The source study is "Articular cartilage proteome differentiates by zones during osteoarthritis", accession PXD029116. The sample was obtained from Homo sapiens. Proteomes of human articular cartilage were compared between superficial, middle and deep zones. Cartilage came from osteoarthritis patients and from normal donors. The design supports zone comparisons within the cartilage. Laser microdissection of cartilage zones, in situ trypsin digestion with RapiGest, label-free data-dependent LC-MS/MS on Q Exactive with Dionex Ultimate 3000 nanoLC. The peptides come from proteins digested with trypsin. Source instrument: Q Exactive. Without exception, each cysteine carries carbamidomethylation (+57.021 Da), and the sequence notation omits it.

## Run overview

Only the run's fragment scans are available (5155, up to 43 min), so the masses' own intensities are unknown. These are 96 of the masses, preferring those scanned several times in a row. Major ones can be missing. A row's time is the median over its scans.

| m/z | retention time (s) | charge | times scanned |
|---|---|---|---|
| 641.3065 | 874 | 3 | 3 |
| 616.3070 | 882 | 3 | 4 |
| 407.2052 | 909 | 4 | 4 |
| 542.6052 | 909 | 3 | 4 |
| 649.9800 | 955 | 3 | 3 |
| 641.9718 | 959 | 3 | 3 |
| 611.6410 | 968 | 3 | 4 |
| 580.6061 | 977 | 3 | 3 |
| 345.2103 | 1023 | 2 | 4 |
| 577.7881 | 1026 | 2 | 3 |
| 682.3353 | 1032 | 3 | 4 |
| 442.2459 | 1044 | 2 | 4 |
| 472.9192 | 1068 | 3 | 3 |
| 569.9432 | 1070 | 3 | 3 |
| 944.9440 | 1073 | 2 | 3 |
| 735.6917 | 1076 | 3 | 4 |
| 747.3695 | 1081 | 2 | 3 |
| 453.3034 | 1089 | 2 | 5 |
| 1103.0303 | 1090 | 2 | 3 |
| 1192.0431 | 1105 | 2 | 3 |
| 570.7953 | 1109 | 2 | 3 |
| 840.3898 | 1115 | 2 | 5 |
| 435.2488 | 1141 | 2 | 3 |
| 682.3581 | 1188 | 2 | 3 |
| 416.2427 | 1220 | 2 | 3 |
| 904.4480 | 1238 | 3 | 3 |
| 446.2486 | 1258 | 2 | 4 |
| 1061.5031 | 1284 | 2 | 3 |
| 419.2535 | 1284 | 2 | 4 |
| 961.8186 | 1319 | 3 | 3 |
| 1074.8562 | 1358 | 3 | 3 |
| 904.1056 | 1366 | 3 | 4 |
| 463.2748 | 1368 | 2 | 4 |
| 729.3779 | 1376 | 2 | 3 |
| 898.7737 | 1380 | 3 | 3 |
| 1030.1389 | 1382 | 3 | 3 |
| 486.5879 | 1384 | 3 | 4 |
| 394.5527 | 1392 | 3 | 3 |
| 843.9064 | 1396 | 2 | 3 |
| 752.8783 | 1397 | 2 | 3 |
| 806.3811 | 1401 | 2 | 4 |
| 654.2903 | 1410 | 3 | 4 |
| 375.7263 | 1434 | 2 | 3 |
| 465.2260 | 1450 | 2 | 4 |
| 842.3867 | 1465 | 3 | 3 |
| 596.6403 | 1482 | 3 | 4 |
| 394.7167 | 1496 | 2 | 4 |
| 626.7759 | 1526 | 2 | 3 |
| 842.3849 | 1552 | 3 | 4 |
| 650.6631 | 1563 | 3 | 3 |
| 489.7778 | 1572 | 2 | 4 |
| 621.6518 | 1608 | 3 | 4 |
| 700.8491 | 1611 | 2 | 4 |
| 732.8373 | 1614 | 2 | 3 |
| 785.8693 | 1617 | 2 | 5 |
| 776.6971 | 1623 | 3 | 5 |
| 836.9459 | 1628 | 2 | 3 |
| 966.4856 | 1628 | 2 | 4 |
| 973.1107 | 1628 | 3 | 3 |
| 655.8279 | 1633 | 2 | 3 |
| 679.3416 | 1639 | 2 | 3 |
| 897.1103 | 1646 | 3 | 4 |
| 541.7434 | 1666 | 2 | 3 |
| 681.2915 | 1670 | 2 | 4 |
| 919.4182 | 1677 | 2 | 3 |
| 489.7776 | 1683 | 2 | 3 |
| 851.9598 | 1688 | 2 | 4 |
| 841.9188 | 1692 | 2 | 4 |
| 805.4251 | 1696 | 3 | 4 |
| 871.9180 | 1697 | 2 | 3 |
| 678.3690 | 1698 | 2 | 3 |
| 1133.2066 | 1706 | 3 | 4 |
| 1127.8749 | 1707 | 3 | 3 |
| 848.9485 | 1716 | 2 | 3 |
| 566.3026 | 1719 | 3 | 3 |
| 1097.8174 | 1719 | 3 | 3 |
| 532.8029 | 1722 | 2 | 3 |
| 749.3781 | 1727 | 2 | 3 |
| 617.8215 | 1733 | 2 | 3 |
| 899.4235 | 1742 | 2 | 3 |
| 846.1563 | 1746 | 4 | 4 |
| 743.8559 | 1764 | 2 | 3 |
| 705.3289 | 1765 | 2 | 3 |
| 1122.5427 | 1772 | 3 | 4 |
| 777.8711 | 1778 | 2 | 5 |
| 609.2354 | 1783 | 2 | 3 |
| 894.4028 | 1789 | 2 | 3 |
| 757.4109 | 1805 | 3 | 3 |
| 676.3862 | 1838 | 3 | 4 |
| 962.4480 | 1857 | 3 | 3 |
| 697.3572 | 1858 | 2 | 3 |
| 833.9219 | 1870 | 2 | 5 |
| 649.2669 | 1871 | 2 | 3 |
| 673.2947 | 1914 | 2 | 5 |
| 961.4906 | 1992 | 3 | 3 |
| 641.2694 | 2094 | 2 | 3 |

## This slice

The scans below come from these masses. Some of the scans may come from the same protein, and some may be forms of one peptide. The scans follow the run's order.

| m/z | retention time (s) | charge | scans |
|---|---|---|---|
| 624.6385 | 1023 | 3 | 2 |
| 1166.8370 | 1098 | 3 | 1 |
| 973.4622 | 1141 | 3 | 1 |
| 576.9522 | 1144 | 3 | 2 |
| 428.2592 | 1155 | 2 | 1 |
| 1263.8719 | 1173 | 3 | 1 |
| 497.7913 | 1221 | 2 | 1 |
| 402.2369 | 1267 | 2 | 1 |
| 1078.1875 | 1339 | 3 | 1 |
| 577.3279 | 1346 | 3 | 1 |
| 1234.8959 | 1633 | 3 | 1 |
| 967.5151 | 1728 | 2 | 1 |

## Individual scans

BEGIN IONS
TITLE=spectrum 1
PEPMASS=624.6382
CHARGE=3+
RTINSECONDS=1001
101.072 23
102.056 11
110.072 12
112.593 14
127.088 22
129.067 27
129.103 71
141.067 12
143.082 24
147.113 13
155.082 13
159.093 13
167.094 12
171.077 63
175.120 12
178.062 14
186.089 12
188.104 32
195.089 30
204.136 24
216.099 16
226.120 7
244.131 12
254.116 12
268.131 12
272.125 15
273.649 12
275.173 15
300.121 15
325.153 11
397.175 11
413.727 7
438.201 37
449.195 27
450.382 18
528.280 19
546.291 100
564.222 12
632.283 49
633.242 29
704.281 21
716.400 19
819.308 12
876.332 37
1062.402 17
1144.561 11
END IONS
Ranked matches:
  GHP[Oxidation]GPP[Oxidation]GPP[Oxidation]GEQGLP[Oxidation]GTAGK (prob. 0.30)
  other (prob. 0.70)
Marked peaks: 147.113 is y1; 204.136 is y2; 275.173 is y3; 546.291 is y6; 273.649 is y6(2+); 716.400 is y8; 195.089 is b2; 632.283 is b7; 129.103 is y1-18; 528.280 is y6-18; 413.727 is y9-18(2+); 167.094 is a2; 254.116 is internal P[Oxidation]GT-18; 268.131 is internal P[Oxidation]GP; 272.125 is internal P[Oxidation]GT; 300.121 is internal P[Oxidation]GE; 325.153 is internal GPP[Oxidation]G; 397.175 is internal PP[Oxidation]GE; 438.201 is internal P[Oxidation]GPP[Oxidation]G; 101.072 is immonium Q; 102.056 is immonium E; 110.072 is immonium H

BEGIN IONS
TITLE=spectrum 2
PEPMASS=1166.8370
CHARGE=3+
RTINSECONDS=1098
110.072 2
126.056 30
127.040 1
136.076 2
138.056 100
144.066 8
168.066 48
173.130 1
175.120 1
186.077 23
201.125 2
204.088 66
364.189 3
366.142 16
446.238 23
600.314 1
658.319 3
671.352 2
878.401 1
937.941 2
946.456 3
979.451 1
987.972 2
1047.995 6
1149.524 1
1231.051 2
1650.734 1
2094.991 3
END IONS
Ranked matches:
  TVYVHANQTGYPDPSSR, glycosylated (about 1607 Da of glycan, composition uncertain) (prob. 0.90)
Marked peaks: 175.120 is y1; 446.238 is y4; 658.319 is y6; 878.401 is y8; 979.451 is y9; 201.125 is b2; 364.189 is b3; 600.314 is b5; 671.352 is b6; 173.130 is a2; 138.056 is ox HexNAc fragment; 144.066 is ox HexNAc fragment; 168.066 is ox HexNAc-2H2O; 186.077 is ox HexNAc-H2O; 204.088 is ox HexNAc; 366.142 is ox HexHexNAc; 946.456 is Y0(2+); 1047.995 is Y1(2+); 1149.524 is Y2(2+); 2094.991 is Y1; 110.072 is immonium H; 136.076 is immonium Y

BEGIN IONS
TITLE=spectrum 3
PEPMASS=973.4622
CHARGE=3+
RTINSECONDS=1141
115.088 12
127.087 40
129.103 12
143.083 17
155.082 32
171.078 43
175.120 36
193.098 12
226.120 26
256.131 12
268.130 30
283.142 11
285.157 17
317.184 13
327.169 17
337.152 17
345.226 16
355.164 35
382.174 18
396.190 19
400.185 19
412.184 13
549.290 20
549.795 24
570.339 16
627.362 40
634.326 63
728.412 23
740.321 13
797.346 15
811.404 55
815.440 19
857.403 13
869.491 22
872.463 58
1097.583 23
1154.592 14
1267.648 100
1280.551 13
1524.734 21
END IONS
Ranked matches:
  GPTGSP[Oxidation]GTSGPP[Oxidation]GSAGPP[Oxidation]GSP[Oxidation]GPQGSTGPQGIR (prob. 0.35)
  other (prob. 0.65)
Marked peaks: 175.120 is y1; 345.226 is y3; 570.339 is y5; 627.362 is y6; 728.412 is y7; 815.440 is y8; 872.463 is y9; 1097.583 is y11; 549.290 is y11(2+); 1154.592 is y12; 1267.648 is y13; 634.326 is y13(2+); 1524.734 is y16; 811.404 is y17(2+); 155.082 is b2; 256.131 is b3; 400.185 is b5; 382.174 is b5-18; 740.321 is b9-18; 797.346 is b10-18; 127.087 is a2; 143.083 is internal P[Oxidation]G-28; 171.078 is internal P[Oxidation]G; 226.120 is internal PQ; 268.130 is internal GPP[Oxidation]; 283.142 is internal GPQ; 355.164 is internal SGPP[Oxidation]; 396.190 is internal P[Oxidation]GPQ; 549.795 is y11(2+) 13C

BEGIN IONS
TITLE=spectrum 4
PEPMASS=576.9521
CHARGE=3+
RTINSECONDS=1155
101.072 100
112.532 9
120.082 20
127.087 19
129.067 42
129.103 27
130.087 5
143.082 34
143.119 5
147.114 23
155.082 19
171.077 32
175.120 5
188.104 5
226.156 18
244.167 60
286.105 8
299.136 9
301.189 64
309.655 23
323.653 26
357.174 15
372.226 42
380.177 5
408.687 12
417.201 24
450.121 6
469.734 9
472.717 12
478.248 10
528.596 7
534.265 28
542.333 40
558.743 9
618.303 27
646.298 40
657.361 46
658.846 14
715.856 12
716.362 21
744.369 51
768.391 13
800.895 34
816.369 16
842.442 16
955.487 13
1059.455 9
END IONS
Ranked matches:
  GAP[Oxidation]GNRGFP[Oxidation]GSDGLP[Oxidation]GPK (prob. 0.40)
  other (prob. 0.60)
Marked peaks: 147.114 is y1; 244.167 is y2; 301.189 is y3; 715.856 is y14(2+); 744.369 is y15(2+); 800.895 is y16(2+); 534.265 is y16(3+); 129.067 is b2; 299.136 is b4; 129.103 is y1-18; 130.087 is y1-17; 226.156 is y2-18; 768.391 is y8-18; 469.734 is y10-18(2+); 101.072 is a2; 127.087 is internal GP-28; 143.082 is internal P[Oxidation]G-28; 155.082 is internal GP; 171.077 is internal P[Oxidation]G; 120.082 is immonium F

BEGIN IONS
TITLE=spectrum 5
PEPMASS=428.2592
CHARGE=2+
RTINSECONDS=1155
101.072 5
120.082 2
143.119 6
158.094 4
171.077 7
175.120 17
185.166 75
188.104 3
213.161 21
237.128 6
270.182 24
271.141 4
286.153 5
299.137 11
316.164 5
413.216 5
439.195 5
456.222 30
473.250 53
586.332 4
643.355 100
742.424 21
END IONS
Ranked matches:
  IVVPGNTR (prob. 0.55)
  other (prob. 0.45)
Marked peaks: 175.120 is y1; 643.355 is y6; 742.424 is y7; 213.161 is b2; 158.094 is y1-17; 185.166 is a2

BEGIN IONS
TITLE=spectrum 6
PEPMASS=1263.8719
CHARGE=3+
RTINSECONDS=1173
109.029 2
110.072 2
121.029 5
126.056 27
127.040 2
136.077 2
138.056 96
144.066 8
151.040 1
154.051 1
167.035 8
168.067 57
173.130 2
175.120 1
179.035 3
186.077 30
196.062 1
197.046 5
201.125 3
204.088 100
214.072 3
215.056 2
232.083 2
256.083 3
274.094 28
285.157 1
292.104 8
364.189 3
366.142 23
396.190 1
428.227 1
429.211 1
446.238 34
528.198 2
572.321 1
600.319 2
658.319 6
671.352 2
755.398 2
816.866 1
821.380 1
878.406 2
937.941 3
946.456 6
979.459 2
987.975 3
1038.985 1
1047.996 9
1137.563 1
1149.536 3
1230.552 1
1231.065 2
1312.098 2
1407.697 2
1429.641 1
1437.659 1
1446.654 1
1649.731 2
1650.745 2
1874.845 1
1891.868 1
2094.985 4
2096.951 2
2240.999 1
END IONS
Ranked matches:
  TVYVHAN[Glycan:HexNAc4Hex4Fuc1NeuAc1]QTGYPDPSSR (prob. 0.90)
Marked peaks: 175.120 is y1; 446.238 is y4; 658.319 is y6; 821.380 is y7; 878.406 is y8; 979.459 is y9; 1429.641 is y13; 201.125 is b2; 364.189 is b3; 600.319 is b5; 671.352 is b6; 428.227 is y4-18; 429.211 is y4-17; 173.130 is a2; 572.321 is a5; 138.056 is ox HexNAc fragment; 144.066 is ox HexNAc fragment; 168.067 is ox HexNAc-2H2O; 186.077 is ox HexNAc-H2O; 204.088 is ox HexNAc; 274.094 is ox NeuAc-H2O; 292.104 is ox NeuAc; 366.142 is ox HexHexNAc; 528.198 is ox Hex2HexNAc; 946.456 is Y0(2+); 1047.996 is Y1(2+); 1149.536 is Y2(2+); 1230.552 is Y3(2+); 2094.985 is Y1; 110.072 is immonium H; 136.077 is immonium Y

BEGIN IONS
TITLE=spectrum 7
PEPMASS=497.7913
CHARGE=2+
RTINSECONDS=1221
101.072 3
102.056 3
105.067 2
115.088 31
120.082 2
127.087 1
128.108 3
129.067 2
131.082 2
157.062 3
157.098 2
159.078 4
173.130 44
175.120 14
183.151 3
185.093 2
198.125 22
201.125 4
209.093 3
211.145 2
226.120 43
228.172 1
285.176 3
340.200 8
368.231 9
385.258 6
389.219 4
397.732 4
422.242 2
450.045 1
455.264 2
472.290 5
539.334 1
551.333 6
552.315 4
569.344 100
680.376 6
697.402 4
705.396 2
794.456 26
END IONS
Ranked matches:
  SIPQPSPLR (prob. 0.99)
Marked peaks: 175.120 is y1; 385.258 is y3; 472.290 is y4; 569.344 is y5; 285.176 is y5(2+); 697.402 is y6; 794.456 is y7; 397.732 is y7(2+); 201.125 is b2; 368.231 is y3-17; 455.264 is y4-17; 551.333 is y5-18; 552.315 is y5-17; 680.376 is y6-17; 340.200 is y6-18(2+); 389.219 is y7-17(2+); 173.130 is a2; 157.098 is internal PS-28; 183.151 is internal IP-28; 185.093 is internal PS; 198.125 is internal PQ-28; 211.145 is internal IP; 226.120 is internal PQ; 101.072 is immonium Q

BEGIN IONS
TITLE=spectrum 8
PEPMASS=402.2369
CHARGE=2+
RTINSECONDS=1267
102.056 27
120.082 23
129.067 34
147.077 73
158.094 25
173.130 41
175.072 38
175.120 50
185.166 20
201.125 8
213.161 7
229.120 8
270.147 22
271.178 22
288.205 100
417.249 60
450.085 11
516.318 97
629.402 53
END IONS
Ranked matches:
  SSLVELR (prob. 0.99)
Marked peaks: 175.120 is y1; 288.205 is y2; 417.249 is y3; 516.318 is y4; 629.402 is y5; 175.072 is b2; 158.094 is y1-17; 271.178 is y2-17; 270.147 is b3-18; 147.077 is a2; 173.130 is internal SL-28; 185.166 is internal LV-28; 201.125 is internal SL; 213.161 is internal LV; 229.120 is internal VE; 102.056 is immonium E

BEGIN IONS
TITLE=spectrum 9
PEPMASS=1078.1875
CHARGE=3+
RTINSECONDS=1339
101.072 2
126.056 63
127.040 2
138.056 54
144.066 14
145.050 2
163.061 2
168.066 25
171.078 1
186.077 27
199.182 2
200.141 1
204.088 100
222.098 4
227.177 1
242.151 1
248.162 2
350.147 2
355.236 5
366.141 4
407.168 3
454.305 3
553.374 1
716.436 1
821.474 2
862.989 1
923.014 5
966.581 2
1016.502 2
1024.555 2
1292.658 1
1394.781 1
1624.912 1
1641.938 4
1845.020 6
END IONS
Ranked matches:
  LLQVVYLHSNNITK carrying about 1591 Da of N-glycan of unsettled composition (prob. 0.90)
Marked peaks: 248.162 is y2; 227.177 is b2; 355.236 is b3; 454.305 is b4; 553.374 is b5; 716.436 is b6; 966.581 is b8; 1394.781 is b12; 199.182 is a2; 138.056 is ox HexNAc fragment; 144.066 is ox HexNAc fragment; 168.066 is ox HexNAc-2H2O; 186.077 is ox HexNAc-H2O; 204.088 is ox HexNAc; 366.141 is ox HexHexNAc; 821.474 is Y0(2+); 923.014 is Y1(2+); 1024.555 is Y2(2+); 1641.938 is Y0; 1845.020 is Y1; 242.151 is internal LQ; 101.072 is immonium Q

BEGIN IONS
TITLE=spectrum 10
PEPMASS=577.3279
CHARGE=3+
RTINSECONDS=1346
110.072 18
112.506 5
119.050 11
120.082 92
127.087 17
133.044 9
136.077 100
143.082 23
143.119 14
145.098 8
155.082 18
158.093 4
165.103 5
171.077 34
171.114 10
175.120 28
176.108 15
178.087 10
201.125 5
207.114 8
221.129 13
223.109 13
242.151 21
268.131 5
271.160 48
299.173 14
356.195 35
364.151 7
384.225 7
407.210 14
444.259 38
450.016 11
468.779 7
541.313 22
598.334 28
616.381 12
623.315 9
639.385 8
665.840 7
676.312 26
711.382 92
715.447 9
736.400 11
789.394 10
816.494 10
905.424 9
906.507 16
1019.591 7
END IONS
Ranked matches:
  GLLGP[Oxidation]KGPP[Oxidation]GIP[Oxidation]GPP[Oxidation]GVR (prob. 0.35)
  other (prob. 0.65)
Marked peaks: 175.120 is y1; 444.259 is y4; 541.313 is y5; 271.160 is y5(2+); 598.334 is y6; 711.382 is y7; 356.195 is y7(2+); 171.114 is b2; 639.385 is b7; 906.507 is b10; 1019.591 is b11; 158.093 is y1-17; 143.119 is a2; 268.131 is internal GPP[Oxidation]; 299.173 is internal GP[Oxidation]K

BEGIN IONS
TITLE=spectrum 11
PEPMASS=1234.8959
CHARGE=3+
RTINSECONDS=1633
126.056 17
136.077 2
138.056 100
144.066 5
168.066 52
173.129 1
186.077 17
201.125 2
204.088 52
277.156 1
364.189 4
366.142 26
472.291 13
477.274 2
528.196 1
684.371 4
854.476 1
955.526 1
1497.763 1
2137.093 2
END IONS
Ranked matches: none found

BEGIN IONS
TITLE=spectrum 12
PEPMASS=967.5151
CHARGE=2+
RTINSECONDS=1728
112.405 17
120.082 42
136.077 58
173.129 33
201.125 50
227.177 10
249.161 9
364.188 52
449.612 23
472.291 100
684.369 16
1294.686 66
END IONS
Ranked matches:
  TVYLYPNQTGLPDPLSR (prob. 0.90)
Marked peaks: 472.291 is y4; 684.369 is y6; 1294.686 is y12; 201.125 is b2; 364.188 is b3; 173.129 is a2; 136.077 is immonium Y

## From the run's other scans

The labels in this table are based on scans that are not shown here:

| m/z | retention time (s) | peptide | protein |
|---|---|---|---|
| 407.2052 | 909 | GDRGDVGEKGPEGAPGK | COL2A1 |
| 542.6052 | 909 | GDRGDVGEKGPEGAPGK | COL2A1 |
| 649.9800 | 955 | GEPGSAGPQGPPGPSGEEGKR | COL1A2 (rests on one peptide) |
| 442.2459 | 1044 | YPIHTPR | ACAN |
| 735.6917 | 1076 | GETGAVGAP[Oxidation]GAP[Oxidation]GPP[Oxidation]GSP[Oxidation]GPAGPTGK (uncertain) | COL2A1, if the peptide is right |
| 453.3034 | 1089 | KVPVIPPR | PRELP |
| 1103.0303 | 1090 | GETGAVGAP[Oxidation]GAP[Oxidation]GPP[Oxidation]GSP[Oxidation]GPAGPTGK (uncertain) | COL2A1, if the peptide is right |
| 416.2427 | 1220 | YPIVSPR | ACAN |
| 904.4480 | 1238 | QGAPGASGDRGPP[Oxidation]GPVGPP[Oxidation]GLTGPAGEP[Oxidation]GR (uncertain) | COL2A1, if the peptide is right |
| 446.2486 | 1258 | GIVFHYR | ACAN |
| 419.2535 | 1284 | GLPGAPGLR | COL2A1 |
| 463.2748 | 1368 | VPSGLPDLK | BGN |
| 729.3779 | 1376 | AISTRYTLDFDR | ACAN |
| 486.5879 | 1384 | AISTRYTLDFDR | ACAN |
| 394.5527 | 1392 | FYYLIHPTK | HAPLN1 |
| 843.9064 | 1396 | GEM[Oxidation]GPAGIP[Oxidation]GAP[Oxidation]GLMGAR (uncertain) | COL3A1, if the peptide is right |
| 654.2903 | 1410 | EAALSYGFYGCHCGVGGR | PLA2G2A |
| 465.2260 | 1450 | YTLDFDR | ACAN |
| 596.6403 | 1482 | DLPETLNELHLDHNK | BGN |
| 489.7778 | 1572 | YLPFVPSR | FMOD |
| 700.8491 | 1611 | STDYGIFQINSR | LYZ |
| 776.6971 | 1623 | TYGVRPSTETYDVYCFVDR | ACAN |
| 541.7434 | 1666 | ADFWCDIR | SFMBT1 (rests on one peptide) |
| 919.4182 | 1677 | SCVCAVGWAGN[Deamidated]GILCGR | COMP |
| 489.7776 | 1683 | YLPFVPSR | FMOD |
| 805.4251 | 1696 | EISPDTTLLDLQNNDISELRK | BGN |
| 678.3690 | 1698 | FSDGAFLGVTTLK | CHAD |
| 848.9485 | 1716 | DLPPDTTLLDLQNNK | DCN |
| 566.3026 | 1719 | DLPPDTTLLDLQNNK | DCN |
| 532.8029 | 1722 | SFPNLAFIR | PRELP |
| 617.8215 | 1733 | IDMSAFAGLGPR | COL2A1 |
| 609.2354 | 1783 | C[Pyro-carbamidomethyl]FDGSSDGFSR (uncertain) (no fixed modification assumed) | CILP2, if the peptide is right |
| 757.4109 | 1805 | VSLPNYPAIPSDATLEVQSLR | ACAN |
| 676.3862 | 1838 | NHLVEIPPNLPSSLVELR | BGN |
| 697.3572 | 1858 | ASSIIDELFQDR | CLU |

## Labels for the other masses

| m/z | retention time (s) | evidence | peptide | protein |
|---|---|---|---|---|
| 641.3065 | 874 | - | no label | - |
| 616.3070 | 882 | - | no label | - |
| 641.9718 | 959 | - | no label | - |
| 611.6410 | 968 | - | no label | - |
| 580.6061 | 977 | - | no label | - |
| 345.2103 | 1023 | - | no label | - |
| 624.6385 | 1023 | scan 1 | GHP[Oxidation]GPP[Oxidation]GPP[Oxidation]GEQGLP[Oxidation]GTAGK (only a guess) | COL11A2, if the peptide is right |
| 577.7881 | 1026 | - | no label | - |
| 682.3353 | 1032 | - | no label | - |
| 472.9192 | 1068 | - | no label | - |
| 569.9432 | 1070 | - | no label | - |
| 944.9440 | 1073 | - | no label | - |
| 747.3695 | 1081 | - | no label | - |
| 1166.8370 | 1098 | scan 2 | TVYVHANQTGYPDPSSR with an N-glycan of about 1607 Da, composition not settled | ACAN |
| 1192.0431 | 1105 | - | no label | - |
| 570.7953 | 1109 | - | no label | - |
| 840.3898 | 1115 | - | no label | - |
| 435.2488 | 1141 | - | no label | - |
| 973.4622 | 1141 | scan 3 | GPTGSP[Oxidation]GTSGPP[Oxidation]GSAGPP[Oxidation]GSP[Oxidation]GPQGSTGPQGIR (only a guess) | COL5A2, if the peptide is right |
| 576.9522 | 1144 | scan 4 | GAP[Oxidation]GNRGFP[Oxidation]GSDGLP[Oxidation]GPK (only a guess) | COL5A2, if the peptide is right |
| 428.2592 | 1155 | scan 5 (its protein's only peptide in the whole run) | IVVPGNTR (uncertain) | COL12A1, if the peptide is right (rests on one peptide) |
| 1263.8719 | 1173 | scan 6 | TVYVHAN[Glycan:HexNAc4Hex4Fuc1NeuAc1]QTGYPDPSSR | ACAN |
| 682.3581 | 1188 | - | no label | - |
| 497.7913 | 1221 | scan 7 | SIPQPSPLR | ACAN |
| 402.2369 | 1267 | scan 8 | SSLVELR | BGN |
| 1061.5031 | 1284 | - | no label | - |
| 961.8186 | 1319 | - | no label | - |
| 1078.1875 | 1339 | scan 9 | LLQVVYLHSNNITK plus an N-glycan near 1591 Da; its composition is open | BGN |
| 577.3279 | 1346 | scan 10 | GLLGP[Oxidation]KGPP[Oxidation]GIP[Oxidation]GPP[Oxidation]GVR (only a guess) | COL11A2, if the peptide is right |
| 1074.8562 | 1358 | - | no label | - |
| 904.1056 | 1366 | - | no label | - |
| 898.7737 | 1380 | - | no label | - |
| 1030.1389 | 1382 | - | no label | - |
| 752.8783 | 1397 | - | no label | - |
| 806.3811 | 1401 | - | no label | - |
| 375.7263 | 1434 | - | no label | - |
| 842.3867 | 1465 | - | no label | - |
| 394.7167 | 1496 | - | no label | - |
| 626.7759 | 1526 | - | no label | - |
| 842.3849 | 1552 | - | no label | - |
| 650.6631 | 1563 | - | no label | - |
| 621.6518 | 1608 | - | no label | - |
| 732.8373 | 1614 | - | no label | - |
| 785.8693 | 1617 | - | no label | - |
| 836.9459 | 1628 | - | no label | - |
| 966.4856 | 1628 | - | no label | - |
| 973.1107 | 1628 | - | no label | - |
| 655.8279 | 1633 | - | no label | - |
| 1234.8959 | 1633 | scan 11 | no label | - |
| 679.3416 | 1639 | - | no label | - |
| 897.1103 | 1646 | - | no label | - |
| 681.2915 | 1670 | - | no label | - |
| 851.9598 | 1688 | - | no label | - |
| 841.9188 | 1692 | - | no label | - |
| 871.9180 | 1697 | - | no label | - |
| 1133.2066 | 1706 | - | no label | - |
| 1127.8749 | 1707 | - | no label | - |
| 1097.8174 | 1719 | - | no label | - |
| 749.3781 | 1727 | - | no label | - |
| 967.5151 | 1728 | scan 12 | TVYLYPNQTGLPDPLSR | ACAN |
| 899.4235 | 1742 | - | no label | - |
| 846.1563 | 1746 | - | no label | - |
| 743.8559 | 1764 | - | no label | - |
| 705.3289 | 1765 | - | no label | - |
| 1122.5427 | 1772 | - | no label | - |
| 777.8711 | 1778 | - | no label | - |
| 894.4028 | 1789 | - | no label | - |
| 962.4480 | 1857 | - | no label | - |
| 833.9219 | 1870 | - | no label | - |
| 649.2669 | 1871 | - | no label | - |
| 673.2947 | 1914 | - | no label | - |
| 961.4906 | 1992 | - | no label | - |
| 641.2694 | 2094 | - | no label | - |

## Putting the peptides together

- Scans 2, 6, 7 and 12: 3 peptides of Aggrecan core protein (ACAN, P16112). These scans cover residues 32-40, 327-343 and 652-668 of its 2530 residues.
- Scans 8 and 9: 2 peptides of Biglycan (BGN, P21810). These scans cover residues 159-165 and 301-314 of its 368 residues.